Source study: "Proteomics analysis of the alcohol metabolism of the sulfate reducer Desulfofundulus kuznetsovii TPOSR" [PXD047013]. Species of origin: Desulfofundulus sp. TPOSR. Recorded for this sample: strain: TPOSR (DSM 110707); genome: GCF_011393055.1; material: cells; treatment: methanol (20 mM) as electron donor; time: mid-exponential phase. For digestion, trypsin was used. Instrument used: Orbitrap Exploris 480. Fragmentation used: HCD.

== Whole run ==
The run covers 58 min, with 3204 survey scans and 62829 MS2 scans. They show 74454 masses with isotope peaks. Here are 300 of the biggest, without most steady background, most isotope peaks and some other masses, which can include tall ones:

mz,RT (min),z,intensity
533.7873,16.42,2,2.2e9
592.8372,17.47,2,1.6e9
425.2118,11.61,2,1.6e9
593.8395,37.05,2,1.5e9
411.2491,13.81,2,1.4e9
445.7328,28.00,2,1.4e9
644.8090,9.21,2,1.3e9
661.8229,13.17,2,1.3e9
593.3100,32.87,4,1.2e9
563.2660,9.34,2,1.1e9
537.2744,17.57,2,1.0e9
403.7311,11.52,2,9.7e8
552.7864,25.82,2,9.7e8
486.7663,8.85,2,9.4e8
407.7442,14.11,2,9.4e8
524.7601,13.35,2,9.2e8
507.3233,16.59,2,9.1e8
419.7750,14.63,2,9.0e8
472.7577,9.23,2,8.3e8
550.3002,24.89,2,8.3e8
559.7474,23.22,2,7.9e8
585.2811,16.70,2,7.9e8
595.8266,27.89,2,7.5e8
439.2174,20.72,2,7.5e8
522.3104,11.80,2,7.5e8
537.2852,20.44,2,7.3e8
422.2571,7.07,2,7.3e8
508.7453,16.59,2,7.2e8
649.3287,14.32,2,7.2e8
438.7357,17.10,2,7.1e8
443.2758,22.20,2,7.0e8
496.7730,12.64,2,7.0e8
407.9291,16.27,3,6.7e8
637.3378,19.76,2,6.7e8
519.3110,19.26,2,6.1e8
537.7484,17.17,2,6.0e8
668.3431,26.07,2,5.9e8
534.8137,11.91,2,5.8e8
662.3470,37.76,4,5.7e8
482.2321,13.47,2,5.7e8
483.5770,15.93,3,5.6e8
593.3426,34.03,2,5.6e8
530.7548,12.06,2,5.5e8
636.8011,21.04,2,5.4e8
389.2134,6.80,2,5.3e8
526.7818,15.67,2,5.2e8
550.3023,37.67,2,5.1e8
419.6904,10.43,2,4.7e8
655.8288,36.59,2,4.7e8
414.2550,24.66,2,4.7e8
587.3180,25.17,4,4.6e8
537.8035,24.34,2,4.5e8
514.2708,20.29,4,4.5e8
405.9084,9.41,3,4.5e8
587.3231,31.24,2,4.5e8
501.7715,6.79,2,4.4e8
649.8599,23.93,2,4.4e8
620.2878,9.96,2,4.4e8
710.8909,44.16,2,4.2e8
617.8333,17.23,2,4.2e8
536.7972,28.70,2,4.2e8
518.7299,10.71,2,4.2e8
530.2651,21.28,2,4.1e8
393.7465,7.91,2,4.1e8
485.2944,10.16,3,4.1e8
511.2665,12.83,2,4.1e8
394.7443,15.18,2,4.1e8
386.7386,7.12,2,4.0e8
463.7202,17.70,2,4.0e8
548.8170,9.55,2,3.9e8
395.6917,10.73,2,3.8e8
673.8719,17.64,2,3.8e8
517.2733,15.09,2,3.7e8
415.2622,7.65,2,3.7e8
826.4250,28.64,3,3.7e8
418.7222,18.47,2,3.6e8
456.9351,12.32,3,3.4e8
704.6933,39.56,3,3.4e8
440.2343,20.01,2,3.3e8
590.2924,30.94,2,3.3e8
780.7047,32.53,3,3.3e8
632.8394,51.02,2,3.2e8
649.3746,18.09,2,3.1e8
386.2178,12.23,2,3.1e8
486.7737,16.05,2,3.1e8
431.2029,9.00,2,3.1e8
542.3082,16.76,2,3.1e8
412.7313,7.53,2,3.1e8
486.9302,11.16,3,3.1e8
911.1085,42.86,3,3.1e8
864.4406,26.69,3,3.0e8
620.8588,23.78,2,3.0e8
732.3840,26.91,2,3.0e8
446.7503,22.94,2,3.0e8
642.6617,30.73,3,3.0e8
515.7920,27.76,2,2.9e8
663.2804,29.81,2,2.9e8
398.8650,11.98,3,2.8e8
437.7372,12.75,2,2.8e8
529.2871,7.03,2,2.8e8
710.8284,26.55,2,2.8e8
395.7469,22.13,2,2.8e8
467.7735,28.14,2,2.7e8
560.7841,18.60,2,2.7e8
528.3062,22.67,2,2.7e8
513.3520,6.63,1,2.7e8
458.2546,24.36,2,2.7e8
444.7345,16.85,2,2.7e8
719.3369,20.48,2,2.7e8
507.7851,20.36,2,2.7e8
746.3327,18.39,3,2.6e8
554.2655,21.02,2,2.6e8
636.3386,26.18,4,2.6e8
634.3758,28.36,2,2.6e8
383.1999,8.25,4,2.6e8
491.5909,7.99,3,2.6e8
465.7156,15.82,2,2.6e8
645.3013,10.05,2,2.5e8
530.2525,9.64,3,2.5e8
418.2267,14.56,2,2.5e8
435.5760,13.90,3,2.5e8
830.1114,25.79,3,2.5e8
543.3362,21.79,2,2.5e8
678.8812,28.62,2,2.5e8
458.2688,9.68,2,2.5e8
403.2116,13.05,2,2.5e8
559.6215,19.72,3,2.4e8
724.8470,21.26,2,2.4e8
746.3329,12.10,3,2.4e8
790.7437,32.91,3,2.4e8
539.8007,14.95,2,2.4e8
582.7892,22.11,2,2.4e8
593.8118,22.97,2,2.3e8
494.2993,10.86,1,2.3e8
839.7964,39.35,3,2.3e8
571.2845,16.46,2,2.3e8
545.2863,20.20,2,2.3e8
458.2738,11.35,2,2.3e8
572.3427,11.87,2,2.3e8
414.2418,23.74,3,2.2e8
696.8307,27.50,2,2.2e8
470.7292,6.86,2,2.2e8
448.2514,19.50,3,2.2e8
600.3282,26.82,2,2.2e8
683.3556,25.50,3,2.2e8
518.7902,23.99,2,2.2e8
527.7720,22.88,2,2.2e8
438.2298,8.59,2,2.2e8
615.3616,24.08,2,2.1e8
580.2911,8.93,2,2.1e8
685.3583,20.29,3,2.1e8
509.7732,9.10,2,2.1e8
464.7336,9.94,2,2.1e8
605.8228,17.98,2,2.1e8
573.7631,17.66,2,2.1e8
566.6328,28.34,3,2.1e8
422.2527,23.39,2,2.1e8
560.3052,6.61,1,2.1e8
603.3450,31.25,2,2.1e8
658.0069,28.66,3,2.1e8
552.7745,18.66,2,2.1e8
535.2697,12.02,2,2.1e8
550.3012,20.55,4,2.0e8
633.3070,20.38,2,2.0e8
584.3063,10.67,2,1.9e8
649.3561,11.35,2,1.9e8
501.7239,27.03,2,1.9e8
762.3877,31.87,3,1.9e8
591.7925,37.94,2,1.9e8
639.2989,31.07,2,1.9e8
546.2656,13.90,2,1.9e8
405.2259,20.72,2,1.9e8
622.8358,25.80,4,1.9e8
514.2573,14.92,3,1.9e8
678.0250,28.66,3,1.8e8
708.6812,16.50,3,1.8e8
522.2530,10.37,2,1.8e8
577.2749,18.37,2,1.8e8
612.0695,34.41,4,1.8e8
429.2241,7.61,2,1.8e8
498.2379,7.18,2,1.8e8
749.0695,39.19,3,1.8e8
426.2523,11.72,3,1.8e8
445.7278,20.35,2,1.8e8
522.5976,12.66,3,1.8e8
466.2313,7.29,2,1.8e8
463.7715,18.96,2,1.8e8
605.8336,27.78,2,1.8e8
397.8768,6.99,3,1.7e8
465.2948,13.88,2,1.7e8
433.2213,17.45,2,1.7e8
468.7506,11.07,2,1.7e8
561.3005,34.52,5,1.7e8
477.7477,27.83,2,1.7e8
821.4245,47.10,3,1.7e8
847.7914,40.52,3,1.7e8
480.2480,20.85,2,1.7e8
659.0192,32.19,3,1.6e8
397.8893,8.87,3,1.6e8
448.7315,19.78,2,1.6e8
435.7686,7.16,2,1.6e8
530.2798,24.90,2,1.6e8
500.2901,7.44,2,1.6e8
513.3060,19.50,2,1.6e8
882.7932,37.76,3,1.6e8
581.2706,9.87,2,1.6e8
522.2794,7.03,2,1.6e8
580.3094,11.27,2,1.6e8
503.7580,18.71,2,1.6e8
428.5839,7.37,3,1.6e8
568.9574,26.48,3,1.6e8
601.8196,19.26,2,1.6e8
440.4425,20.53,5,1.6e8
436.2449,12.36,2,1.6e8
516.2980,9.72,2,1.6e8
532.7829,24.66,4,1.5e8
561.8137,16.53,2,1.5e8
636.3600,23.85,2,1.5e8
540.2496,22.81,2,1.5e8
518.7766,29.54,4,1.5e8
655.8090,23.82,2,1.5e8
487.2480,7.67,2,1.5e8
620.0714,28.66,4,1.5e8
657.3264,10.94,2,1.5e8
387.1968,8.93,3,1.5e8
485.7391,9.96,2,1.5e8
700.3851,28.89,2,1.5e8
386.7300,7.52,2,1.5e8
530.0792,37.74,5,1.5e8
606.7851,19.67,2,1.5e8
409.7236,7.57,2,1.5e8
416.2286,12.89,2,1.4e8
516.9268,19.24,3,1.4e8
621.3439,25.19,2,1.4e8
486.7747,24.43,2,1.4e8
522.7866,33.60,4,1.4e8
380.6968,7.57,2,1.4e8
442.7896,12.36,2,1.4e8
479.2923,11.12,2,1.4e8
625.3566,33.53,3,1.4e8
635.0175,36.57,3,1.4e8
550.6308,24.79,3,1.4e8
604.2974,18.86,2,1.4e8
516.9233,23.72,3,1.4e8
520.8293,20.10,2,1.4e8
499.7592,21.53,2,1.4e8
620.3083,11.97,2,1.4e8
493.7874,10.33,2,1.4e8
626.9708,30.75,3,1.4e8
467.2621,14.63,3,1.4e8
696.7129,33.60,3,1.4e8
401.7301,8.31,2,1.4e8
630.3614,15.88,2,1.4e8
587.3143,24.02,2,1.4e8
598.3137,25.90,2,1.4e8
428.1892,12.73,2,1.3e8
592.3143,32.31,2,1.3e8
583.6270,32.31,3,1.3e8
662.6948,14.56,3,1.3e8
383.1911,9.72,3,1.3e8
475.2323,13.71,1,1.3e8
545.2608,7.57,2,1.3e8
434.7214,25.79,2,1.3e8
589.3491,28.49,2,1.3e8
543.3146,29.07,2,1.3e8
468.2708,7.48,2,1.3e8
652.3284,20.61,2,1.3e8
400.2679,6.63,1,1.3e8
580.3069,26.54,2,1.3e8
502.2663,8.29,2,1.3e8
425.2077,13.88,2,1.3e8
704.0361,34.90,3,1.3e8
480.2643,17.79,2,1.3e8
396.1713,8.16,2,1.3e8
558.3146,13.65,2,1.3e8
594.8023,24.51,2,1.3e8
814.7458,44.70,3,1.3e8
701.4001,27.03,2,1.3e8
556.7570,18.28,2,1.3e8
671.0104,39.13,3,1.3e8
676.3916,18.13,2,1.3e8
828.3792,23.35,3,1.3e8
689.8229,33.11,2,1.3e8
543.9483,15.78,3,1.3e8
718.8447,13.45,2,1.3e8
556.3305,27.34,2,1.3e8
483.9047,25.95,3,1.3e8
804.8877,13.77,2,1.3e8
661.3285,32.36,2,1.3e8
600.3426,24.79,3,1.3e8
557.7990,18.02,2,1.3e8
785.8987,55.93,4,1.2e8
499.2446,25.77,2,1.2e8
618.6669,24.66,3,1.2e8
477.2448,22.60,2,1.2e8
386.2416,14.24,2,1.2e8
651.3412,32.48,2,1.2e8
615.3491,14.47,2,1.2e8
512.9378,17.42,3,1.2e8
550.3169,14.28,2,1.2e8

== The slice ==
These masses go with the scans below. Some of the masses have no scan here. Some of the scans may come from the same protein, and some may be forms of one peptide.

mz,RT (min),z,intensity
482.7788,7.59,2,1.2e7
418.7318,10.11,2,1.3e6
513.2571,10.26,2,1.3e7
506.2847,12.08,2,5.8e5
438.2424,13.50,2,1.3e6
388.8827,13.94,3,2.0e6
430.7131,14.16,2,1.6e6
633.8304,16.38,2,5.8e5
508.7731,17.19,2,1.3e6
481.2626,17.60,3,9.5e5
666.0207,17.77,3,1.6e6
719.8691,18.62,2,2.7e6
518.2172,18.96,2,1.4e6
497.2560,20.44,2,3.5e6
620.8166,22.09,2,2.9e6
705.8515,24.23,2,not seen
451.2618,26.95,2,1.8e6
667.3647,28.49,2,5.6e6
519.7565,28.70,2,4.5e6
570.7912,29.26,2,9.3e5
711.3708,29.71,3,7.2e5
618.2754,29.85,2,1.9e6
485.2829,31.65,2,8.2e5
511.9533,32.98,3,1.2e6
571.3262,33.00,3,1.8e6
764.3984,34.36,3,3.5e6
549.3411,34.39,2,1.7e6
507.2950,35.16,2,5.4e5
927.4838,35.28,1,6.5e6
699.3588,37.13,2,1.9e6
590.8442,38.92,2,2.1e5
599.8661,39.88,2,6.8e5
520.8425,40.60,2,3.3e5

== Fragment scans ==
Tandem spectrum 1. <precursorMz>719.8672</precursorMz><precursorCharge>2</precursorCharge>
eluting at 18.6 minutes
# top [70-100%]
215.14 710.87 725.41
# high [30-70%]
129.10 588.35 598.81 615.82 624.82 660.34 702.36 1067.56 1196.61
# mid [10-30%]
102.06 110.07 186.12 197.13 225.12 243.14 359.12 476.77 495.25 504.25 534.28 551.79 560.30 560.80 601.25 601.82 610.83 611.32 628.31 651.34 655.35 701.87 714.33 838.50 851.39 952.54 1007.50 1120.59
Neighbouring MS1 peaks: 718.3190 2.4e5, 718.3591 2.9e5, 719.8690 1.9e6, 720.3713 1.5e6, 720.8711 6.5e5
What each peak is: 588.35 -> y5, 725.41 -> y6 +H, 838.50 -> y7 +I, 952.54 -> y8 +N, 476.77 -> y8^2+, 1067.56 -> y9 +D, 534.28 -> y9^2+, 1196.61 -> y10 +E, 598.81 -> y10^2+, 655.35 -> y11^2+ +I, 243.14 -> b2 +EI, 601.25 -> b5 +EDN, 714.33 -> b6 +I, 851.39 -> b7 +H, 1007.50 -> b8 +R, 504.25 -> b8^2+, 1120.59 -> b9 +L, 560.80 -> b9^2+, 624.82 -> b10^2+ +Q, 660.34 -> b11^2+ +A, 225.12 -> b2-H2O, 495.25 -> b8-H2O^2+, 551.79 -> b9-H2O^2+, 615.82 -> b10-H2O^2+, 651.34 -> b11-H2O^2+, 102.06 -> a1, 215.14 -> a2, 710.87 -> parent-H2O^2+, 359.12 -> int. EDN, 110.07 -> imm H
Best match: EIEDNIHRLQAT (prob. 90%)
Protein: Phosphoglucomutase (SAMN02745219_02185, A0A1M6I1P1, Desulfofundulus thermosubterraneus)

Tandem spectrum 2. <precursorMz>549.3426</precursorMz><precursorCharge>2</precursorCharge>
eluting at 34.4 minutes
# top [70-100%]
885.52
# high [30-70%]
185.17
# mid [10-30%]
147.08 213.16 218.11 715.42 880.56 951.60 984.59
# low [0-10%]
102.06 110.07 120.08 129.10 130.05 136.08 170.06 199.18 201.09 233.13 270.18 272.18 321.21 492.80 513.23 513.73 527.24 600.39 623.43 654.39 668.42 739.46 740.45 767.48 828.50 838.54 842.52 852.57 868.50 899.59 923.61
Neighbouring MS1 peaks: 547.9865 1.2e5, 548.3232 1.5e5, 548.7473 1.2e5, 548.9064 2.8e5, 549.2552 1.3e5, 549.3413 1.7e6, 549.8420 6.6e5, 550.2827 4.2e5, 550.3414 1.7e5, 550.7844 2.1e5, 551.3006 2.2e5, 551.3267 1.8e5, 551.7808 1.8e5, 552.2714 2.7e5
What each peak is: 147.08 -> y1 +Q, 218.11 -> y2 +A, 600.39 -> y5 +RLL, 715.42 -> y6 +D, 828.50 -> y7 +L, 885.52 -> y8 +G, 984.59 -> y9 +V, 492.80 -> y9^2+, 213.16 -> b2 +LV, 270.18 -> b3 +G, 654.39 -> b6 +LDR, 767.48 -> b7 +L, 880.56 -> b8 +L, 951.60 -> b9 +A, 130.05 -> y1-NH3, 201.09 -> y2-NH3, 868.50 -> y8-NH3, 185.17 -> a2, 852.57 -> a8, 923.61 -> a9
Best match: LVGLDRLLAQ (prob. 99%)
Protein: Anti-sigma factor antagonist (SAMN02745219_03303, A0A1M6M1U2, Desulfofundulus thermosubterraneus)

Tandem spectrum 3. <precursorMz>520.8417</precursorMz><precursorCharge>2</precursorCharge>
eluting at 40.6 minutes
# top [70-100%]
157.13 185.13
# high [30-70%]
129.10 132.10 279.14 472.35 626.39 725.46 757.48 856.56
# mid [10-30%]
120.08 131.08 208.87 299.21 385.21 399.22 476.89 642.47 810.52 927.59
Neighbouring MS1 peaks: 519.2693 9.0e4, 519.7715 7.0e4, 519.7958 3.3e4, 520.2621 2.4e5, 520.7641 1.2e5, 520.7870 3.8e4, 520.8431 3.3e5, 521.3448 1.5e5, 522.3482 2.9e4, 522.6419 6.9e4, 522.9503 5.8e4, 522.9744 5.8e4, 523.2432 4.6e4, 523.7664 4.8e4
What each peak is: 132.10 -> y1 +L, 472.35 -> y4 +KLV, 642.47 -> y6 +GI, 757.48 -> y7 +D, 856.56 -> y8 +V, 927.59 -> y9 +A, 185.13 -> b2 +IA, 399.22 -> b4 +VD, 810.52 -> b8, 157.13 -> a2, 299.21 -> int. GIK, 385.21 -> int. VDGI
Best match: IAVDGIKLVL (prob. 99%)
Protein: a variant or close relative of Phosphoglucomutase (SAMN02745219_02185, A0A1M6I1P1, Desulfofundulus thermosubterraneus)

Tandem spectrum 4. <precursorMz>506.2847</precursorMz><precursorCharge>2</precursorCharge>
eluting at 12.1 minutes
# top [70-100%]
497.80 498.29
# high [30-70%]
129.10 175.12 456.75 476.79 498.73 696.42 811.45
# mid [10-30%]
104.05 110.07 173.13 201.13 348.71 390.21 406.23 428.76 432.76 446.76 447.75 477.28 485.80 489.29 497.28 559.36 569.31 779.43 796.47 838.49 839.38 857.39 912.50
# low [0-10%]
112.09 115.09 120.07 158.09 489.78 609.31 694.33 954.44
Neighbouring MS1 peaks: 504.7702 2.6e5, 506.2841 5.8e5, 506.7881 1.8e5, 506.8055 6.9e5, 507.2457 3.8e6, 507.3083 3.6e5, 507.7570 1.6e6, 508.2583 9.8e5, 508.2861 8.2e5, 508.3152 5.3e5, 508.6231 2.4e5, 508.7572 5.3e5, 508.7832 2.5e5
What each peak is: 120.07 -> y1 +T, 559.36 -> y5, 696.42 -> y6 +H, 348.71 -> y6^2+, 811.45 -> y7 +D, 406.23 -> y7^2+, 912.50 -> y8 +T, 456.75 -> y8^2+, 201.13 -> b2 +VT, 609.31 -> b5 +DHR, 779.43 -> b7 +IG, 390.21 -> b7^2+, 446.76 -> b8^2+ +L, 447.75 -> y8-H2O^2+, 173.13 -> a2, 497.28 -> parent-H2O^2+, 110.07 -> imm H, 112.09 -> imm R-NH3
Best match: VTDHRIGLT (prob. 99%)
Protein: Peptide chain release factor 1 (prfA, A0A1M6HLM1, Desulfofundulus thermosubterraneus)

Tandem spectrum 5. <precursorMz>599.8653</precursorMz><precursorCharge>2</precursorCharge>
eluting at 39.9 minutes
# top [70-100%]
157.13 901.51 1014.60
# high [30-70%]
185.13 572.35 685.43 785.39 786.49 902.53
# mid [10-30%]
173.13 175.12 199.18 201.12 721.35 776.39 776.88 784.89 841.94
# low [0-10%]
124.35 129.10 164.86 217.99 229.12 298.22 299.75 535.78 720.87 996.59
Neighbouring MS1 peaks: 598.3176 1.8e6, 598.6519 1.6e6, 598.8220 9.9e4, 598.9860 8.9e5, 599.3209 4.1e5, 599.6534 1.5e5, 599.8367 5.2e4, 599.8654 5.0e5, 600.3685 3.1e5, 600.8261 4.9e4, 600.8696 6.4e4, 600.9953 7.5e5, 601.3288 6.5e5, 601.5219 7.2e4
What each peak is: 175.12 -> y1 +R, 572.35 -> y5, 685.43 -> y6 +L, 786.49 -> y7 +T, 901.51 -> y8 +D, 1014.60 -> y9 +L, 185.13 -> b2 +AI, 298.22 -> b3 +L, 996.59 -> y9-H2O, 157.13 -> a2, 201.12 -> int. LD-CO, 229.12 -> int. LD
Best match: AILDTLNGLIR (prob. 99%)
Protein: Uncharacterized 2Fe-2 and 4Fe-4S clusters-containing protein, contains DUF4445 domain (SAMN02745219_00701, A0A1M6CJC2, Desulfofundulus thermosubterraneus)

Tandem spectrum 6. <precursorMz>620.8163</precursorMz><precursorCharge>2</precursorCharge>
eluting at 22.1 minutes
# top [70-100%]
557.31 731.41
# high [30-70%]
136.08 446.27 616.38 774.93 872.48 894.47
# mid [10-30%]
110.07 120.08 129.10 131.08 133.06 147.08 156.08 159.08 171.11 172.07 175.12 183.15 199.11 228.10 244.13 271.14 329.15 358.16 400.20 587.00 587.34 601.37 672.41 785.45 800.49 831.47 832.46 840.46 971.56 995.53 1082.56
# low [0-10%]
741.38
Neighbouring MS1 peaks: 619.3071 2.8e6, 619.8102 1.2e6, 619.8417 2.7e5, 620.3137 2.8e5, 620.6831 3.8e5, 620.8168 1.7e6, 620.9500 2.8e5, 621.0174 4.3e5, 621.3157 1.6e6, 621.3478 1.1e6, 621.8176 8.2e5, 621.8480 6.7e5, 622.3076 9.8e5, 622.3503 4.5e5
What each peak is: 175.12 -> y1 +R, 446.27 -> y4 +SIA, 616.38 -> y6 +GI, 731.41 -> y7 +D, 894.47 -> y8 +Y, 995.53 -> y9 +T, 1082.56 -> y10 +S, 159.08 -> b2 +GT, 228.10 -> b3-H2O, 329.15 -> b4-H2O, 131.08 -> a2, 171.11 -> int. GI, 136.08 -> imm Y
Best match: GTSTYDGISIAR (prob. 99%)
Protein: DNA mismatch repair protein MutS (mutS, A0A1M6BMV7, Desulfofundulus thermosubterraneus)

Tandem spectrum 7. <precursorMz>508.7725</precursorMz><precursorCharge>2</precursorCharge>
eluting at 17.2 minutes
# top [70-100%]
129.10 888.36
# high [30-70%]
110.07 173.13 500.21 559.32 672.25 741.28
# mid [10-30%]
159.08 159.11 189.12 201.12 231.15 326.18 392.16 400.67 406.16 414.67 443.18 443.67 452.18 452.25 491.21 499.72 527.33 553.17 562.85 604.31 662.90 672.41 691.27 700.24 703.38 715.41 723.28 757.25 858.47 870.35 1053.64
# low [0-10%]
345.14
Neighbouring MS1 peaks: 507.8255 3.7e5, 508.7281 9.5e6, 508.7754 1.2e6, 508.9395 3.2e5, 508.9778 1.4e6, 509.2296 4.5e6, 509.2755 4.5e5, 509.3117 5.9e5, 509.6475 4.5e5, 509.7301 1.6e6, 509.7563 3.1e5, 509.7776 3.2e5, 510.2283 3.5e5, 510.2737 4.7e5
What each peak is: 559.32 -> y5, 672.41 -> y6 +I, 858.47 -> y8 +GE, 159.08 -> b2 +AS, 345.14 -> b4 +GE
Best match: ASGEIGIVDR (prob. 50%) / other (prob. 50%)
Protein: DNA mismatch repair protein MutS (mutS, A0A1M6BMV7, Desulfofundulus thermosubterraneus), if the peptide is right

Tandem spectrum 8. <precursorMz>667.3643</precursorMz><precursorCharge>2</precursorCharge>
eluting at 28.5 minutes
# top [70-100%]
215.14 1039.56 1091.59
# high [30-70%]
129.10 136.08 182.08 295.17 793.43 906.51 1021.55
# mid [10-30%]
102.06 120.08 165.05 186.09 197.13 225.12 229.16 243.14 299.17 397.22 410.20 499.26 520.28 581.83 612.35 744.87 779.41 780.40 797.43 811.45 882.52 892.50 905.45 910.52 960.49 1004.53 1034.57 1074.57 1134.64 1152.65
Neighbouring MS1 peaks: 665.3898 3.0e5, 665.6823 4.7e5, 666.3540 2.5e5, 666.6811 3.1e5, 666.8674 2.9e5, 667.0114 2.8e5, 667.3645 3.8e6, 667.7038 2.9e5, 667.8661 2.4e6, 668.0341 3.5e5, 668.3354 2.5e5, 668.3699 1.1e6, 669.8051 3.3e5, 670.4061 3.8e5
What each peak is: 182.08 -> y1 +Y, 295.17 -> y2 +I, 793.43 -> y6, 397.22 -> y6^2+, 906.51 -> y7 +L, 1034.57 -> y8 +Q, 1091.59 -> y9 +G, 243.14 -> b2 +EL, 811.45 -> b7, 910.52 -> b8 +V, 1039.56 -> b9 +E, 520.28 -> b9^2+, 1152.65 -> b10 +I, 1074.57 -> y9-NH3, 225.12 -> b2-H2O, 410.20 -> b4-H2O, 892.50 -> b8-H2O, 1021.55 -> b9-H2O, 1134.64 -> b10-H2O, 102.06 -> a1, 215.14 -> a2, 882.52 -> a8, 186.09 -> int. GQ, 299.17 -> int. LGQ, 499.26 -> int. NRVE, 136.08 -> imm Y
Best match: ELGQLNRVEIY (prob. 99%)
Protein: DNA mismatch repair protein MutS (mutS, A0A1M6BMV7, Desulfofundulus thermosubterraneus)

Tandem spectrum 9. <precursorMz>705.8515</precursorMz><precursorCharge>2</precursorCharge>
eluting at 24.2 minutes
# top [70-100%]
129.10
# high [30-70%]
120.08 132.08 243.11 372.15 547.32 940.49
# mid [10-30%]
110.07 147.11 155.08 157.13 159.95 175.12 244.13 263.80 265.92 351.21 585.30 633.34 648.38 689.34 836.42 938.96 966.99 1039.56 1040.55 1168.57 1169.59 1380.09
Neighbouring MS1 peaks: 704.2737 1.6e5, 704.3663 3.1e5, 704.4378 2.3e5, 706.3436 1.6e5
What each peak is: 147.11 -> y1 +K, 351.21 -> y3 +GF, 547.32 -> y5 +PV, 648.38 -> y6 +T, 940.49 -> y8 +YE, 1039.56 -> y9 +V, 1168.57 -> y10 +E, 243.11 -> b2 +NQ, 372.15 -> b3 +E, 129.10 -> y1-H2O, 120.08 -> imm F
Best match: NQEVYETPVGFK (prob. 99%)
Protein: Phosphoglucomutase (SAMN02745219_02185, A0A1M6I1P1, Desulfofundulus thermosubterraneus)

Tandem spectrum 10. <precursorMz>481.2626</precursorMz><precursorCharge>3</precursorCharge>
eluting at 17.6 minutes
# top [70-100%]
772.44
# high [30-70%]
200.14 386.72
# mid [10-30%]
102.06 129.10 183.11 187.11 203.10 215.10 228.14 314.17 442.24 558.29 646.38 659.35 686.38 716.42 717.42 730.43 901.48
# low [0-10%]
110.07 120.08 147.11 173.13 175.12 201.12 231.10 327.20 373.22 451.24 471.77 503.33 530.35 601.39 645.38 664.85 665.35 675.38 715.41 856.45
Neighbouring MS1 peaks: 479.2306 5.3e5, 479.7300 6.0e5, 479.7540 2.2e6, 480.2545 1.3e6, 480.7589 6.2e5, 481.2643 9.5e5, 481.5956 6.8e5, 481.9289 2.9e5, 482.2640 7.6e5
What each peak is: 175.12 -> y1 +R, 503.33 -> y4 +TVK, 772.44 -> y7 +PGD, 386.72 -> y7^2+, 901.48 -> y8 +E, 451.24 -> y8^2+, 558.29 -> y10^2+ +DV, 228.14 -> b2 +NL, 327.20 -> b3 +V, 442.24 -> b4 +D, 200.14 -> a2, 173.13 -> int. TV-CO, 183.11 -> int. TV-H2O, 187.11 -> int. VD-CO, 201.12 -> int. TV, 215.10 -> int. VD, 314.17 -> int. VDV, 102.06 -> imm E
Best match: NLVDVEPGDTVKR (prob. 99%)
Protein: Uncharacterized 2Fe-2 and 4Fe-4S clusters-containing protein, contains DUF4445 domain (SAMN02745219_00701, A0A1M6CJC2, Desulfofundulus thermosubterraneus)

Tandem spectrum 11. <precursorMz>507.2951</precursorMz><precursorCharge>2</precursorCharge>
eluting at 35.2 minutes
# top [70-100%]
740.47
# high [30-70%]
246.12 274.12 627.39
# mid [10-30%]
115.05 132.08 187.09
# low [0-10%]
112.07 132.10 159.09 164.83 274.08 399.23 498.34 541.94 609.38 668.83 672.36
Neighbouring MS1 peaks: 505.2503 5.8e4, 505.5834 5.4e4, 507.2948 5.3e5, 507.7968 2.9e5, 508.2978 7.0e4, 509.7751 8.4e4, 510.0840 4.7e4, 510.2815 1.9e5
What each peak is: 132.10 -> y1 +L, 498.34 -> y4 +RPL, 627.39 -> y5 +E, 740.47 -> y6 +L, 274.12 -> b2 +SW, 672.36 -> b5 +LER, 609.38 -> y5-H2O, 246.12 -> a2, 399.23 -> int. LER, 159.09 -> imm W
Best match: SWLERPLL (prob. 99%)
Protein: DNA mismatch repair protein MutS (mutS, A0A1M6BMV7, Desulfofundulus thermosubterraneus)

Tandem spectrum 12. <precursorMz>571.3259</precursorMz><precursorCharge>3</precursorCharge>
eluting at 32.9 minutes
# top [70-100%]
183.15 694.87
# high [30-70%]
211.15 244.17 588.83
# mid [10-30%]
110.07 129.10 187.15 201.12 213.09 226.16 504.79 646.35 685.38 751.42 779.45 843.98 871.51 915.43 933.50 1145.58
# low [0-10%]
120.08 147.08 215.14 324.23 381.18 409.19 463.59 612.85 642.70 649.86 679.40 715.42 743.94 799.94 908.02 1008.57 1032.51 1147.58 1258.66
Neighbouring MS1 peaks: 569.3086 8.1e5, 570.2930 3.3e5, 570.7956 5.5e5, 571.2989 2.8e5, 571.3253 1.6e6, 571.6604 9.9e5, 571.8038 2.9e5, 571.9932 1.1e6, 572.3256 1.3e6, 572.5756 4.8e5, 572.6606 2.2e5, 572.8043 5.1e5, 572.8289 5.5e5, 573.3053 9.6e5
What each peak is: 244.17 -> y2 +PK, 715.42 -> y6, 871.51 -> y8 +GV, 1008.57 -> y9 +H, 504.79 -> y9^2+, 588.83 -> y11^2+ +PA, 646.35 -> y12^2+ +D, 694.87 -> y13^2+ +P, 463.59 -> y13^3+, 751.42 -> y14^2+ +L, 799.94 -> y15^2+ +P, 211.15 -> b2 +LP, 324.23 -> b3 +L, 612.85 -> b12^2+, 129.10 -> y1-H2O, 226.16 -> y2-H2O, 183.15 -> a2, 213.09 -> int. PD, 381.18 -> int. PDPA, 110.07 -> imm H
Best match: LPLPDPAHGVVQMLPK (prob. 99%)
Protein: Thiosulfate reductase / polysulfide reductase chain A (SAMN02745219_00144, A0A1M6AHT1, Desulfofundulus thermosubterraneus)

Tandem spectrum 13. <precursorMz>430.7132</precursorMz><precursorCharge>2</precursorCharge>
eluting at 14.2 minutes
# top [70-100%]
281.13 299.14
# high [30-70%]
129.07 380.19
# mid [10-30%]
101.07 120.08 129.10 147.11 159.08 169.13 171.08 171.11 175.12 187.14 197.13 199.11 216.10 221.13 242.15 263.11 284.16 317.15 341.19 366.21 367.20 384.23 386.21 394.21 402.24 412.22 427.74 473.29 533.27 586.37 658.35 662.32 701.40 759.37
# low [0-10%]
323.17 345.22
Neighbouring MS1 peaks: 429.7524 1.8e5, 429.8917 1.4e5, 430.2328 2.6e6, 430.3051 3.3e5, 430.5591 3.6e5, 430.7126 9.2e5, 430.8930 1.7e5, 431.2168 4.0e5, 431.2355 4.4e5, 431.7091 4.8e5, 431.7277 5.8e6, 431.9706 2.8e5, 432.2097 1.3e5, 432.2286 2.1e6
What each peak is: 147.11 -> y1 +K, 533.27 -> y4 +WAE, 662.32 -> y5 +E, 759.37 -> y6 +P, 380.19 -> y6^2+, 199.11 -> b2 +TP, 129.10 -> y1-H2O, 171.11 -> a2
Best match: TPEWAEK (prob. 95%)
Protein: Thiosulfate reductase / polysulfide reductase chain A (SAMN02745219_00144, A0A1M6AHT1, Desulfofundulus thermosubterraneus)

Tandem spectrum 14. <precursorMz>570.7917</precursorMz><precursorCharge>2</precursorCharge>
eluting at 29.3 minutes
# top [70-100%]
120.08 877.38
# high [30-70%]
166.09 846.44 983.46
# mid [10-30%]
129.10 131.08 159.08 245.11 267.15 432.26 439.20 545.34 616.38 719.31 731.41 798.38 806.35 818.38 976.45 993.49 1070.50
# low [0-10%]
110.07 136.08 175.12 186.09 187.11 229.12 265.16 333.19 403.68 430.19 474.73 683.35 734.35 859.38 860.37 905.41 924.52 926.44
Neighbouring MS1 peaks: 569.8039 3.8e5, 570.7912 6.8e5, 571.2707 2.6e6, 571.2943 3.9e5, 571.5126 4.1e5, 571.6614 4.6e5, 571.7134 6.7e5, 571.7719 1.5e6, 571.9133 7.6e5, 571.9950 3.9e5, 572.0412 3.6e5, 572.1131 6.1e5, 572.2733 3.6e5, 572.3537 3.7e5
What each peak is: 175.12 -> y1 +R, 333.19 -> y3 +AS, 432.26 -> y4 +V, 545.34 -> y5 +L, 616.38 -> y6 +A, 731.41 -> y7 +D, 846.44 -> y8 +D, 267.15 -> a2, 120.08 -> imm F
Best match: FFDDALVASR (prob. 99%)
Protein: DNA mismatch repair protein MutS (mutS, A0A1M6BMV7, Desulfofundulus thermosubterraneus)

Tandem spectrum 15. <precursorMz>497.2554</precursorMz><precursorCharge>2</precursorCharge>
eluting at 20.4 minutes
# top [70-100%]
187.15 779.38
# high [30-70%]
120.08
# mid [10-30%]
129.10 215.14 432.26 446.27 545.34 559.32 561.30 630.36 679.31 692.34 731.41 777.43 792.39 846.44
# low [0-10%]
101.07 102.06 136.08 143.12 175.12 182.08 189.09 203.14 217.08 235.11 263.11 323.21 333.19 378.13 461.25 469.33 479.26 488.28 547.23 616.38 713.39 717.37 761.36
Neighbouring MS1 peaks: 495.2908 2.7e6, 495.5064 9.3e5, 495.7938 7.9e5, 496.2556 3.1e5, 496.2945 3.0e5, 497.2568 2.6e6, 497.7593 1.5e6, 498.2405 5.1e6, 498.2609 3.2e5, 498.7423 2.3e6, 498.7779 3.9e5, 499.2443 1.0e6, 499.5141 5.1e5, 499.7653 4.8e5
Relative to scan 14, the neutral mass is about 147.07 Da lighter. Shared peaks include that scan's y1, y3, y4, y5, y6, y7 and y8.
What each peak is: 175.12 -> y1 +R, 333.19 -> y3 +AS, 432.26 -> y4 +V, 545.34 -> y5 +L, 616.38 -> y6 +A, 731.41 -> y7 +D, 846.44 -> y8 +D, 263.11 -> b2 +FD, 378.13 -> b3 +D, 235.11 -> a2, 120.08 -> imm F
Best match: FDDALVASR (prob. 99%)
Protein: DNA mismatch repair protein MutS (mutS, A0A1M6BMV7, Desulfofundulus thermosubterraneus)

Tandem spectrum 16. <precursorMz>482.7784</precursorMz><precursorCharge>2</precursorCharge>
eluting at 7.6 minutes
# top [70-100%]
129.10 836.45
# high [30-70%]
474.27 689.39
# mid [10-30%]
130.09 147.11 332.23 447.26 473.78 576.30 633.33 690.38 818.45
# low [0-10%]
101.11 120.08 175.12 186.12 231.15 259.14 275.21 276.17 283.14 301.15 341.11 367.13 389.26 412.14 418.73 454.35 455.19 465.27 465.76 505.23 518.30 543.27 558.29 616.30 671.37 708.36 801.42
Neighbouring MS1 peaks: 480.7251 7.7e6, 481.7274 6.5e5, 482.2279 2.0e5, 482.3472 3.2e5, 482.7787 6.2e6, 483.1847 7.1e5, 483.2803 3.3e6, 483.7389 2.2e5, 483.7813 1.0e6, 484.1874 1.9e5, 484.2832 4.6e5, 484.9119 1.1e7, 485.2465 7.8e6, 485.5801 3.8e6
What each peak is: 147.11 -> y1 +K, 275.21 -> y2 +K, 332.23 -> y3 +G, 447.26 -> y4 +D, 576.30 -> y5 +E, 689.39 -> y6 +L, 836.45 -> y7 +F, 418.73 -> y7^2+, 276.17 -> b2 +KF, 389.26 -> b3 +L, 518.30 -> b4 +E, 633.33 -> b5 +D, 818.45 -> b7 +GK, 129.10 -> y1-H2O, 130.09 -> y1-NH3, 558.29 -> y5-H2O, 671.37 -> y6-H2O, 259.14 -> b2-NH3, 616.30 -> b5-NH3, 801.42 -> b7-NH3, 101.11 -> a1, 473.78 -> parent-H2O^2+, 474.27 -> parent-NH3^2+, 186.12 -> int. GK, 301.15 -> int. DGK, 505.23 -> int. FLED, 120.08 -> imm F
Best match: KFLEDGKK (prob. 99%)
Protein: Large ribosomal subunit protein uL24 (rplX, A0A1M6G8N8, Desulfofundulus thermosubterraneus)

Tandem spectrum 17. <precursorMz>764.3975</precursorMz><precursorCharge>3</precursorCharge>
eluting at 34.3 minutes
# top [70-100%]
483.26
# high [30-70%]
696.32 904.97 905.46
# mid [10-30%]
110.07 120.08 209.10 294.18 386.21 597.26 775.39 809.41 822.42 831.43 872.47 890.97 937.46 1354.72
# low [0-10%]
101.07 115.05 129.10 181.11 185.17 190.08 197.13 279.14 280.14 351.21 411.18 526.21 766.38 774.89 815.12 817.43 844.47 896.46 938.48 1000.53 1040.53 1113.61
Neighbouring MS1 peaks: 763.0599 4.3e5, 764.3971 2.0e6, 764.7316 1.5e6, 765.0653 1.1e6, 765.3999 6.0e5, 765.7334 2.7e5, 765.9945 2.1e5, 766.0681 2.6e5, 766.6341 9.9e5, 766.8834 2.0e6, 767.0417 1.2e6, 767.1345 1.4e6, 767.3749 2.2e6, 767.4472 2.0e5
What each peak is: 190.08 -> y3 +GGG, 386.21 -> y5 +PV, 483.26 -> y6 +P, 1354.72 -> y14, 209.10 -> b2 +HA, 280.14 -> b3 +A, 411.18 -> b4 +M, 526.21 -> b5 +D, 696.32 -> b7 +AV, 809.41 -> b8 +L, 937.46 -> b9 +Q, 774.89 -> b15^2+, 831.43 -> b16^2+ +L, 904.97 -> b17^2+ +F, 115.05 -> y2-H2O, 766.38 -> b15-NH3^2+, 822.42 -> b16-H2O^2+, 896.46 -> b17-NH3^2+, 181.11 -> a2, 197.13 -> int. PV, 294.18 -> int. PPV, 351.21 -> int. PPVG, 101.07 -> imm Q, 110.07 -> imm H, 120.08 -> imm F, 775.39 -> b15^2+ isotope, 905.46 -> b17^2+ isotope
Best match: HAAMDAVLQPGDRVSLFPPVGGG (prob. 99%)
Protein: Sulfur carrier protein ThiS (Thiamine biosynthesis) (SAMN02745219_01162, A0A1M6EA32, Desulfofundulus thermosubterraneus)

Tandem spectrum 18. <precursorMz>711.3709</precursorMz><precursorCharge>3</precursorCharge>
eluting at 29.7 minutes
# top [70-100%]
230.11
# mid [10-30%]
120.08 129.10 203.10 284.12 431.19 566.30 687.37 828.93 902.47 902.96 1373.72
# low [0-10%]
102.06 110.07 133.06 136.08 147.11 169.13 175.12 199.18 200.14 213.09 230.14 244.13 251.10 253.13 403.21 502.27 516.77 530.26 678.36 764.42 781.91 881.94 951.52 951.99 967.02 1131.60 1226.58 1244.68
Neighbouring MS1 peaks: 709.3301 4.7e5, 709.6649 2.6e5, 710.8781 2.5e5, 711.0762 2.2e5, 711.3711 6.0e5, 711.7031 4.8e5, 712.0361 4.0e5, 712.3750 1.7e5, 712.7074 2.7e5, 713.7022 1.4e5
What each peak is: 133.06 -> y1 +N, 230.11 -> y2 +P, 516.77 -> b9^2+, 1131.60 -> b10 +V, 566.30 -> b10^2+, 1244.68 -> b11 +L, 1373.72 -> b12 +E, 687.37 -> b12^2+, 828.93 -> b15^2+ +PGE, 902.47 -> b16^2+ +F, 951.99 -> b17^2+ +V, 213.09 -> y2-NH3, 678.36 -> b12-H2O^2+, 102.06 -> a1, 284.12 -> int. EPG, 431.19 -> int. PGEF, 530.26 -> int. PGEFV, 110.07 -> imm H, 120.08 -> imm F
Best match: EGRHPVVEQVLEPGEFVPN (prob. 90%)
Protein: DNA mismatch repair protein MutS (mutS, A0A1M6BMV7, Desulfofundulus thermosubterraneus)

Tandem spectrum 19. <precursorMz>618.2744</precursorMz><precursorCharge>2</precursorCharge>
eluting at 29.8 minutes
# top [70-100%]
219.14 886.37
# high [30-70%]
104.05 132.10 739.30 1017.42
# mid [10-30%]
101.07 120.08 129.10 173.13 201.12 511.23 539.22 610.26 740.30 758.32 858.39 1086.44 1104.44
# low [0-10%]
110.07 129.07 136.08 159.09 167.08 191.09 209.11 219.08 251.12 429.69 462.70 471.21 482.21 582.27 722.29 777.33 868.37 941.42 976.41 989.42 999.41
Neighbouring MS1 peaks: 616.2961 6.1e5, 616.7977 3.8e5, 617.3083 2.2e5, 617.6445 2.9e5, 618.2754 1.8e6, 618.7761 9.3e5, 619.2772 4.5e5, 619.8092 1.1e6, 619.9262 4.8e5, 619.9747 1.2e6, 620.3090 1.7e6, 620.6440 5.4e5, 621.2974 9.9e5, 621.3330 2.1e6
What each peak is: 132.10 -> y1 +L, 219.14 -> y2 +S, 129.07 -> b2 +GA, 539.22 -> b6, 610.26 -> b7 +A, 739.30 -> b8 +E, 886.37 -> b9 +F, 1017.42 -> b10 +M, 1104.44 -> b11 +S, 201.12 -> y2-H2O, 868.37 -> b9-H2O, 999.41 -> b10-H2O, 1086.44 -> b11-H2O, 101.07 -> a2, 511.23 -> a6, 582.27 -> a7, 989.42 -> a10, 191.09 -> int. MS-CO, 209.11 -> int. AH, 219.08 -> int. MS, 104.05 -> imm M, 110.07 -> imm H, 120.08 -> imm F
Best match: GASDAHAEFMSL (prob. 99%)
Protein: M18 family aminopeptidase (SAMN02745219_00808, A0A1M6D3I5, Desulfofundulus thermosubterraneus)

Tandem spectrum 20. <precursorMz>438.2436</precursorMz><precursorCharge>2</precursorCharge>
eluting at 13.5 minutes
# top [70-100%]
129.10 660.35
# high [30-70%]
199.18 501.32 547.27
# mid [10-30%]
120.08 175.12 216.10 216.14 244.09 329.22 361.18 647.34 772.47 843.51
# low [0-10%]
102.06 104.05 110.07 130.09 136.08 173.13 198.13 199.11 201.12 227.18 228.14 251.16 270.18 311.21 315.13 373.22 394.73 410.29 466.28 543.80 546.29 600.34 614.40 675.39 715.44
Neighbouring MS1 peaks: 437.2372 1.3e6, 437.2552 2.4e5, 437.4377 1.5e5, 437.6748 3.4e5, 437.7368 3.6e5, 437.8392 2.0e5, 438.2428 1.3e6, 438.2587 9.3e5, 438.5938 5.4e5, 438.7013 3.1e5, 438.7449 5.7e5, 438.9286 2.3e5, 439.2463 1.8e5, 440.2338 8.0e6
What each peak is: 175.12 -> y1 +R, 361.18 -> y3 +GE, 547.27 -> y4 +W, 660.35 -> y5 +L, 394.73 -> y6^2+ +K, 216.14 -> b2 +SK, 329.22 -> b3 +L, 198.13 -> b2-H2O, 199.11 -> b2-NH3, 311.21 -> b3-H2O, 102.06 -> imm E
Best match: SKLWGER (prob. 90%)
Protein: dTDP-4-dehydrorhamnose reductase (SAMN02745219_01295, A0A1M6EVD6, Desulfofundulus thermosubterraneus)

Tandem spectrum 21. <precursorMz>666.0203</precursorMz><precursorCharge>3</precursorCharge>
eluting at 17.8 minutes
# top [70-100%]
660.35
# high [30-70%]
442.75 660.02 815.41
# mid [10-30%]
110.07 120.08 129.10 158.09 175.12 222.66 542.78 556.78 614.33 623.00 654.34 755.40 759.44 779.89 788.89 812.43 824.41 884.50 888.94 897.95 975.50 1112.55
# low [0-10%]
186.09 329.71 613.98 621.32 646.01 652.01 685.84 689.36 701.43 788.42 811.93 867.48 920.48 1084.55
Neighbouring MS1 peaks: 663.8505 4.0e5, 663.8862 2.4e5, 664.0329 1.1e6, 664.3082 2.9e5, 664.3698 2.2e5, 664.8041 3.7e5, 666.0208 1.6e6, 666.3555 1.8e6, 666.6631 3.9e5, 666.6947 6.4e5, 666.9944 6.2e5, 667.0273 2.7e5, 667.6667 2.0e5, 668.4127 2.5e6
What each peak is: 175.12 -> y1 +R, 222.66 -> y3^2+ +RL, 329.71 -> y5^2+ +VD, 884.50 -> y7 +PE, 442.75 -> y7^2+, 621.32 -> y10^2+ +GYH, 685.84 -> y11^2+ +E, 623.00 -> y16^3+, 755.40 -> b7, 812.43 -> b8 +G, 975.50 -> b9 +Y, 1112.55 -> b10 +H, 556.78 -> b10^2+, 158.09 -> y1-NH3, 867.48 -> y7-NH3, 1084.55 -> a10, 660.02 -> parent-H2O^3+, 660.35 -> parent-NH3^3+, 110.07 -> imm H
Best match: EGGVIR[+14.0157]EGYHPEVDRLR (prob. 40%) / E[+14.0157]GGVIREGYHPEVDRLR (prob. 40%) / EGGVIRE[+14.0157]GYHPEVDRLR (prob. 5%) / other (prob. 15%)
Protein: DNA mismatch repair protein MutS (mutS, A0A1M6BMV7, Desulfofundulus thermosubterraneus)

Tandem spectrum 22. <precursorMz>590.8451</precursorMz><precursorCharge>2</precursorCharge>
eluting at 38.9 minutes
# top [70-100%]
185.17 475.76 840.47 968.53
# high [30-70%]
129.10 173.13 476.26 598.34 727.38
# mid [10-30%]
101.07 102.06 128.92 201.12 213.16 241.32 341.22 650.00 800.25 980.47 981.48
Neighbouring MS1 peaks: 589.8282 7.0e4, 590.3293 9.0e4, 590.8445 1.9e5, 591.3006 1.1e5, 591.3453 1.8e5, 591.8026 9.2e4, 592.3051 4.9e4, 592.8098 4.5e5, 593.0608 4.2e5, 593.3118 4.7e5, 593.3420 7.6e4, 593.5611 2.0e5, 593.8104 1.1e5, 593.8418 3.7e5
What each peak is: 598.34 -> y4, 727.38 -> y5 +E, 840.47 -> y6 +L, 968.53 -> y7 +Q, 213.16 -> b2 +LV, 341.22 -> b3 +Q, 475.76 -> y7-H2O^2+, 476.26 -> y7-NH3^2+, 185.17 -> a2, 101.07 -> imm Q, 102.06 -> imm E
Best match: LVQLEYRIF (prob. 99%)
Protein: DNA mismatch repair protein MutS (mutS, A0A1M6BMV7, Desulfofundulus thermosubterraneus)

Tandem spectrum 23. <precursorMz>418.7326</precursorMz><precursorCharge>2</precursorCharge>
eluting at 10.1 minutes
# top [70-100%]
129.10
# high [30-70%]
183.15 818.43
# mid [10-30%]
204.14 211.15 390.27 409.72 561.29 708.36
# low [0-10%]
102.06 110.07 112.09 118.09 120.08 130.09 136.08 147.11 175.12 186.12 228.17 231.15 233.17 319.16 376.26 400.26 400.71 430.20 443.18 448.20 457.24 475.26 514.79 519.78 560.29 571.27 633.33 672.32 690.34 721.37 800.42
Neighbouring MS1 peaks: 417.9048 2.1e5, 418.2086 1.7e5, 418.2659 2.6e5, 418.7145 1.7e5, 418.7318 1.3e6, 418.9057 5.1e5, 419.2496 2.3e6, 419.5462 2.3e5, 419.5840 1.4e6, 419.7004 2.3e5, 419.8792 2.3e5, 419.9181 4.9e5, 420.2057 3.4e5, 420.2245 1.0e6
Relative to scan 16, the neutral mass is about 128.09 Da lighter. Shared peaks include that scan's b5 and y1. Shifted by that mass: that scan's b7 to 690.34 (b6 here), y3 to 204.14 (y2 here), y4 to 319.16 (y3 here), y5 to 448.20 (y4 here), y6 to 561.29 (y5 here).
What each peak is: 147.11 -> y1 +K, 204.14 -> y2 +G, 319.16 -> y3 +D, 448.20 -> y4 +E, 561.29 -> y5 +L, 708.36 -> y6 +F, 633.33 -> b5, 690.34 -> b6 +G, 129.10 -> y1-H2O, 130.09 -> y1-NH3, 186.12 -> y2-H2O, 430.20 -> y4-H2O, 102.06 -> imm E, 120.08 -> imm F
Best match: KFLEDGK (prob. 99%)
Protein: Large ribosomal subunit protein uL24 (rplX, A0A1M6G8N8, Desulfofundulus thermosubterraneus)

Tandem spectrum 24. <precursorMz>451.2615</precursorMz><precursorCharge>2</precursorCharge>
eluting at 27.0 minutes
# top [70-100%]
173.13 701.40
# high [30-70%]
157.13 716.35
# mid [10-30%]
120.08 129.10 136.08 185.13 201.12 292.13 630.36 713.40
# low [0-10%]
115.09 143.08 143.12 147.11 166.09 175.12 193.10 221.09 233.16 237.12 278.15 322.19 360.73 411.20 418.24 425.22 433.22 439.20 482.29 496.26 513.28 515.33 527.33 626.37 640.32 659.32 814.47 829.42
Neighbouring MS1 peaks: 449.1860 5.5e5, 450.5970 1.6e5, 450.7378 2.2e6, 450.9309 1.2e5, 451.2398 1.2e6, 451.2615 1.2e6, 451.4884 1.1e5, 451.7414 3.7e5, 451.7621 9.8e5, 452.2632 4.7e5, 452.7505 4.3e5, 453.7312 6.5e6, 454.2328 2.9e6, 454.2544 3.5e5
What each peak is: 515.33 -> y5, 630.36 -> y6 +D, 701.40 -> y7 +A, 814.47 -> y8 +L, 201.12 -> b2 +SL, 713.40 -> b7, 173.13 -> a2, 157.13 -> int. LA-CO, 185.13 -> int. LA
Best match: SLADRLGIG (prob. 99%)
Protein: Thiosulfate reductase / polysulfide reductase chain A (SAMN02745219_00144, A0A1M6AHT1, Desulfofundulus thermosubterraneus)

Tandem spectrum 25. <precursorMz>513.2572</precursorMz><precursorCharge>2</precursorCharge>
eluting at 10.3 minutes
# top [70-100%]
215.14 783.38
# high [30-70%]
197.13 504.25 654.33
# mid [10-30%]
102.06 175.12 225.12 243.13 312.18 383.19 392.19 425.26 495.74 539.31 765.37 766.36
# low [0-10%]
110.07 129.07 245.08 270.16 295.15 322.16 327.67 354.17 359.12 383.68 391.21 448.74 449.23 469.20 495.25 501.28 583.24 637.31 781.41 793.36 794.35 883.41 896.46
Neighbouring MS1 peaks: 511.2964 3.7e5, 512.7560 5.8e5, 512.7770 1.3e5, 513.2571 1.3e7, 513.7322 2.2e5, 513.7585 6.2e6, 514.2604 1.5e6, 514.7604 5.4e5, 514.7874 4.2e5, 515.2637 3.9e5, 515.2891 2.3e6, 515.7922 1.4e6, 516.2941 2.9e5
Relative to scan 1, the neutral mass is about 413.22 Da lighter. The peaks in common include scan 1's b2. Moved by the same mass, divided by the ion's charge: scan 1's y8^2+ to 270.16 (y4^2+ here), y9 to 654.33 (y5 here), y9^2+ to 327.67 (y5^2+ here), y10 to 783.38 (y6 here), y10^2+ to 392.19 (y6^2+ here).
What each peak is: 175.12 -> y1 +R, 312.18 -> y2 +H, 425.26 -> y3 +I, 539.31 -> y4 +N, 270.16 -> y4^2+, 654.33 -> y5 +D, 327.67 -> y5^2+, 783.38 -> y6 +E, 392.19 -> y6^2+, 896.46 -> y7 +I, 448.74 -> y7^2+, 243.13 -> b2 +EI, 295.15 -> y2-NH3, 637.31 -> y5-NH3, 765.37 -> y6-H2O, 766.36 -> y6-NH3, 383.19 -> y6-H2O^2+, 383.68 -> y6-NH3^2+, 225.12 -> b2-H2O, 354.17 -> b3-H2O, 469.20 -> b4-H2O, 583.24 -> b5-H2O, 102.06 -> a1, 215.14 -> a2, 504.25 -> parent-H2O^2+, 245.08 -> int. ED, 359.12 -> int. EDN, 110.07 -> imm H
Best match: EIEDNIHR (prob. 99%)
Protein: Phosphoglucomutase (SAMN02745219_02185, A0A1M6I1P1, Desulfofundulus thermosubterraneus)

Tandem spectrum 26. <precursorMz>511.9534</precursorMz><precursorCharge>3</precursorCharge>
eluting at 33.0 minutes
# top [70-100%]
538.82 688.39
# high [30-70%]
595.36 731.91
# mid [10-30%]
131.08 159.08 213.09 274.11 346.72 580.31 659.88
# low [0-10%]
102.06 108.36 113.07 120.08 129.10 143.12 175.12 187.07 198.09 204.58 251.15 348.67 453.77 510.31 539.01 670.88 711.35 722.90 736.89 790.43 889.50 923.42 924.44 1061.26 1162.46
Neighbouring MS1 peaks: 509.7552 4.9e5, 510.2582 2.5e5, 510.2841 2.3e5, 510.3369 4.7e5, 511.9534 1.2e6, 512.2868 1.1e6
What each peak is: 175.12 -> y1 +R, 346.72 -> y5^2+, 453.77 -> y7^2+ +VD, 510.31 -> y8^2+ +I, 538.82 -> y9^2+ +G, 595.36 -> y10^2+ +I, 659.88 -> y11^2+ +E, 688.39 -> y12^2+ +G, 731.91 -> y13^2+ +S, 159.08 -> b2 +AS, 790.43 -> y6-NH3, 889.50 -> y7-NH3, 722.90 -> y13-H2O^2+, 198.09 -> b3-H2O, 131.08 -> a2, 187.07 -> int. GE, 274.11 -> int. SGE, 102.06 -> imm E, 120.08 -> imm F
Best match: ASGEIGIVDRIFTR (prob. 99%)
Protein: DNA mismatch repair protein MutS (mutS, A0A1M6BMV7, Desulfofundulus thermosubterraneus)

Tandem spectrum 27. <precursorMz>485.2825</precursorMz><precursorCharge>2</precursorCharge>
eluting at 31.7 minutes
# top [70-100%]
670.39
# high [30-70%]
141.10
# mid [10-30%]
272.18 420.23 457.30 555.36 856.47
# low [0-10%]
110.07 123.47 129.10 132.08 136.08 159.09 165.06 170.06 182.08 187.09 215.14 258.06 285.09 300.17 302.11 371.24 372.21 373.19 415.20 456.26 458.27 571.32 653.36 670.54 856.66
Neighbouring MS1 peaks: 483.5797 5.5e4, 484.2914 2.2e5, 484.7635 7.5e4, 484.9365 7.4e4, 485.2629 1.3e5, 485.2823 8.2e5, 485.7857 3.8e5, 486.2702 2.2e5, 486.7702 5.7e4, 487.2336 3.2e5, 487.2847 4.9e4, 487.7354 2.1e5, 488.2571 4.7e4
What each peak is: 215.14 -> y2 +PV, 371.24 -> y3 +R, 555.36 -> y5 +AL, 670.39 -> y6 +D, 856.47 -> y7 +W, 300.17 -> b2 +LW, 415.20 -> b3 +D, 653.36 -> y6-NH3, 420.23 -> y7-NH3^2+, 272.18 -> a2, 302.11 -> int. WD, 456.26 -> int. DALR, 159.09 -> imm W
Best match: LWDALRPV (prob. 99%)
Protein: Sporulation-control protein (SAMN02745219_00690, A0A1M6CIJ0, Desulfofundulus thermosubterraneus)

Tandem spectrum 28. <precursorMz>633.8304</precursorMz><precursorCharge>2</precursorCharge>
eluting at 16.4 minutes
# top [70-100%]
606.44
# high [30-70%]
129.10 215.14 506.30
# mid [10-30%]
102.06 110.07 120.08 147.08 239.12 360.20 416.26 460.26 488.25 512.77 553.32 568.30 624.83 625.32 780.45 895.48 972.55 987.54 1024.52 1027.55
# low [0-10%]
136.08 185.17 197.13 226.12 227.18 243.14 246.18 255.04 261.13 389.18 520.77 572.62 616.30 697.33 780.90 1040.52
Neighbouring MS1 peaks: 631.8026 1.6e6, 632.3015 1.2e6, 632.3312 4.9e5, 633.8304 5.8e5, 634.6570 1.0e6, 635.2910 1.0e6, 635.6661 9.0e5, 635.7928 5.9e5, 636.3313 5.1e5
Against scan 1, this peptide measures about 172.07 Da lighter. The peaks in common include scan 1's b2. Moved by the same mass, divided by the ion's charge: that scan's y5 to 416.26 (y3 here), y8 to 780.45 (y6 here), y9 to 895.48 (y7 here), y10 to 1024.52 (y8 here), y10^2+ to 512.77 (y8^2+ here).
What each peak is: 147.08 -> y1 +Q, 416.26 -> y3 +RL, 553.32 -> y4 +H, 780.45 -> y6 +NI, 895.48 -> y7 +D, 1024.52 -> y8 +E, 512.77 -> y8^2+, 243.14 -> b2 +EI, 102.06 -> a1, 215.14 -> a2, 624.83 -> parent-H2O^2+, 625.32 -> parent-NH3^2+, 110.07 -> imm H
Best match: EIEDNIHRLQ (prob. 99%)
Protein: Phosphoglucomutase (SAMN02745219_02185, A0A1M6I1P1, Desulfofundulus thermosubterraneus)

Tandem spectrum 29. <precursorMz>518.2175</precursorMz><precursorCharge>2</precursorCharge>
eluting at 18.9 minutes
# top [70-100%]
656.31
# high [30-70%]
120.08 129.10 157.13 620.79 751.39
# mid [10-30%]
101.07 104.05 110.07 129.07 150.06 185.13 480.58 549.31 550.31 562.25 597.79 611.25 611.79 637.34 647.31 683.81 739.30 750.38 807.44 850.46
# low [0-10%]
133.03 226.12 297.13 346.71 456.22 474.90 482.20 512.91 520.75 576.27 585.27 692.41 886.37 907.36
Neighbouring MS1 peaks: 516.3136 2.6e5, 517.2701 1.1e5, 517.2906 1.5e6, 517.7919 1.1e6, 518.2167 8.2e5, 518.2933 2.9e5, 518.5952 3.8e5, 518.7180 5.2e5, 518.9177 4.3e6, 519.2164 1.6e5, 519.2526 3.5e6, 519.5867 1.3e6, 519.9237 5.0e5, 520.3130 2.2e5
What each peak is: 150.06 -> y1 +M, 297.13 -> y2 +F, 907.36 -> y8, 129.07 -> b2 +GA, 739.30 -> b8, 886.37 -> b9 +F, 101.07 -> a2, 104.05 -> imm M, 110.07 -> imm H, 120.08 -> imm F
Best match: GASDAHAEFM (prob. 50%) / other (prob. 50%)
Protein: M18 family aminopeptidase (SAMN02745219_00808, A0A1M6D3I5, Desulfofundulus thermosubterraneus), if the peptide is right

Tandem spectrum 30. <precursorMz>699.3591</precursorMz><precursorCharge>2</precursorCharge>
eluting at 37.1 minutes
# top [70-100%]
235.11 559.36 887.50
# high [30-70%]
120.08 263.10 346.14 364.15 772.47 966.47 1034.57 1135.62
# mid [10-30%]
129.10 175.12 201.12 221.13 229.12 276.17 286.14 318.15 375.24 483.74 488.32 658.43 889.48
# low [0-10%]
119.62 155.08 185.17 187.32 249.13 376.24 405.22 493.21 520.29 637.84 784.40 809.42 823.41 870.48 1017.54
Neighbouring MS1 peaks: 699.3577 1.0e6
What each peak is: 175.12 -> y1 +R, 276.17 -> y2 +T, 375.24 -> y3 +V, 488.32 -> y4 +L, 559.36 -> y5 +A, 658.43 -> y6 +V, 772.47 -> y7 +N, 887.50 -> y8 +D, 1034.57 -> y9 +F, 1135.62 -> y10 +T, 263.10 -> b2 +DF, 364.15 -> b3 +T, 870.48 -> y8-NH3, 1017.54 -> y9-NH3, 346.14 -> b3-H2O, 493.21 -> b4-H2O, 235.11 -> a2, 201.12 -> int. VT, 221.13 -> int. FT-CO, 249.13 -> int. FT, 120.08 -> imm F
Best match: DFTFDNVALVTR (prob. 99%)
Protein: Phosphoglucomutase (SAMN02745219_02185, A0A1M6I1P1, Desulfofundulus thermosubterraneus)

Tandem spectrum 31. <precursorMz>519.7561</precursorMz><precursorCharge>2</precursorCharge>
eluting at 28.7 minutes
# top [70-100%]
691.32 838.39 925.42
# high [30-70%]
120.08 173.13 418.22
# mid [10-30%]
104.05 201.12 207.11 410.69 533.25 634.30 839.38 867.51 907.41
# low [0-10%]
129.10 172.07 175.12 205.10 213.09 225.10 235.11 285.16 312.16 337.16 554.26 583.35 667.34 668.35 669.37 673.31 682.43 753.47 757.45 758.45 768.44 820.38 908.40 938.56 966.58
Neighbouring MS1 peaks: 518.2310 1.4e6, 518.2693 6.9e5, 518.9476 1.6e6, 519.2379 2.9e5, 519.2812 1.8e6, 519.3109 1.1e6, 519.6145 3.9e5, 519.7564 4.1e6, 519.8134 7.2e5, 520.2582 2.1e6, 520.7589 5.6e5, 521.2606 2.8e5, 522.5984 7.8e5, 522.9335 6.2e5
What each peak is: 175.12 -> y1 +R, 418.22 -> y3 +GW, 533.25 -> y4 +D, 634.30 -> y5 +T, 691.32 -> y6 +G, 838.39 -> y7 +F, 925.42 -> y8 +S, 201.12 -> b2 +IS, 673.31 -> y6-H2O, 337.16 -> y6-H2O^2+, 820.38 -> y7-H2O, 410.69 -> y7-H2O^2+, 907.41 -> y8-H2O, 908.40 -> y8-NH3, 173.13 -> a2, 205.10 -> int. FG, 207.11 -> int. SF-CO, 235.11 -> int. SF, 120.08 -> imm F
Best match: ISFGTDGWR (prob. 99%)
Protein: Phosphoglucomutase (SAMN02745219_02185, A0A1M6I1P1, Desulfofundulus thermosubterraneus)

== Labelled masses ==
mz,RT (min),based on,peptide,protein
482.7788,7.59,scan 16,KFLEDGKK,rplX
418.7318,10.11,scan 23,KFLEDGK,rplX
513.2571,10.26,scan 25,EIEDNIHR,Phosphoglucomutase (A0A1M6I1P1)
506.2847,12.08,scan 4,VTDHRIGLT,prfA
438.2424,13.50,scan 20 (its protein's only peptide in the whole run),SKLWGER,dTDP-4-dehydrorhamnose reductase (A0A1M6EVD6) (rests on one peptide)
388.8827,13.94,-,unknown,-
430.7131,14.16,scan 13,TPEWAEK,Thiosulfate reductase / polysulfide reductase chain A (A0A1M6AHT1)
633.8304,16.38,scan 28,EIEDNIHRLQ,Phosphoglucomutase (A0A1M6I1P1)
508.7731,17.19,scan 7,ASGEIGIVDR (uncertain),"mutS, if the peptide is right"
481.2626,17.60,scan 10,NLVDVEPGDTVKR,"Uncharacterized 2Fe-2 and 4Fe-4S clusters-containing protein, contains DUF4445 domain (A0A1M6CJC2)"
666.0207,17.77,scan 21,EGGVIR[+14.0157]EGYHPEVDRLR (site uncertain),mutS
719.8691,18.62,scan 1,EIEDNIHRLQAT,Phosphoglucomutase (A0A1M6I1P1)
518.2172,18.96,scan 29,GASDAHAEFM (only a guess),"M18 family aminopeptidase (A0A1M6D3I5), if the peptide is right"
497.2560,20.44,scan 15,FDDALVASR,mutS
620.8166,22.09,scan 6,GTSTYDGISIAR,mutS
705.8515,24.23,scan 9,NQEVYETPVGFK,Phosphoglucomutase (A0A1M6I1P1)
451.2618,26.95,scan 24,SLADRLGIG,Thiosulfate reductase / polysulfide reductase chain A (A0A1M6AHT1)
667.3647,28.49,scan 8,ELGQLNRVEIY,mutS
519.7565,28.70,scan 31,ISFGTDGWR,Phosphoglucomutase (A0A1M6I1P1)
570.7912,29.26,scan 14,FFDDALVASR,mutS
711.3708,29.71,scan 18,EGRHPVVEQVLEPGEFVPN,mutS
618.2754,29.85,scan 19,GASDAHAEFMSL,M18 family aminopeptidase (A0A1M6D3I5)
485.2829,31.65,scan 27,LWDALRPV,Sporulation-control protein (A0A1M6CIJ0)
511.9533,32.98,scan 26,ASGEIGIVDRIFTR,mutS
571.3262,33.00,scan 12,LPLPDPAHGVVQMLPK,Thiosulfate reductase / polysulfide reductase chain A (A0A1M6AHT1)
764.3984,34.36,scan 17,HAAMDAVLQPGDRVSLFPPVGGG,Sulfur carrier protein ThiS (Thiamine biosynthesis) (A0A1M6EA32)
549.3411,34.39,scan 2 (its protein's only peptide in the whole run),LVGLDRLLAQ,Anti-sigma factor antagonist (A0A1M6M1U2) (rests on one peptide)
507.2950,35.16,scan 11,SWLERPLL,mutS
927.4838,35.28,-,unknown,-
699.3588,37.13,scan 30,DFTFDNVALVTR,Phosphoglucomutase (A0A1M6I1P1)
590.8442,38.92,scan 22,LVQLEYRIF,mutS
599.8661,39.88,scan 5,AILDTLNGLIR,"Uncharacterized 2Fe-2 and 4Fe-4S clusters-containing protein, contains DUF4445 domain (A0A1M6CJC2)"
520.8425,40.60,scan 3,IAVDGIKLVL,a variant or close relative of Phosphoglucomutase (A0A1M6I1P1)

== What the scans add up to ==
- Scans 1, 3, 9, 25, 28, 30 and 31: 7 peptides of Phosphoglucomutase (SAMN02745219_02185, A0A1M6I1P1, Desulfofundulus thermosubterraneus) or of its close relatives.
- Scans 5 and 10: 2 peptides of Uncharacterized 2Fe-2 and 4Fe-4S clusters-containing protein, contains DUF4445 domain (SAMN02745219_00701, A0A1M6CJC2, Desulfofundulus thermosubterraneus). These scans cover residues 119-131 and 192-202 of its 556 residues.
- Scans 6, 8, 11, 14, 15, 18, 21, 22 and 26: 9 peptides of DNA mismatch repair protein MutS (mutS, A0A1M6BMV7, Desulfofundulus thermosubterraneus). These scans cover residues 34-43, 248-258, 307-314, 422-438, 521-529, 583-601, 645-658 and 700-711 of its 868 residues. Scan 7 may belong here too.
- Scans 12, 13 and 24: 3 peptides of Thiosulfate reductase / polysulfide reductase chain A (SAMN02745219_00144, A0A1M6AHT1, Desulfofundulus thermosubterraneus). These scans cover residues 257-263, 361-376 and 478-486 of its 694 residues.
- Scans 16 and 23: 2 peptides of Large ribosomal subunit protein uL24 (rplX, A0A1M6G8N8, Desulfofundulus thermosubterraneus). These scans cover residues 87-94 of its 106 residues.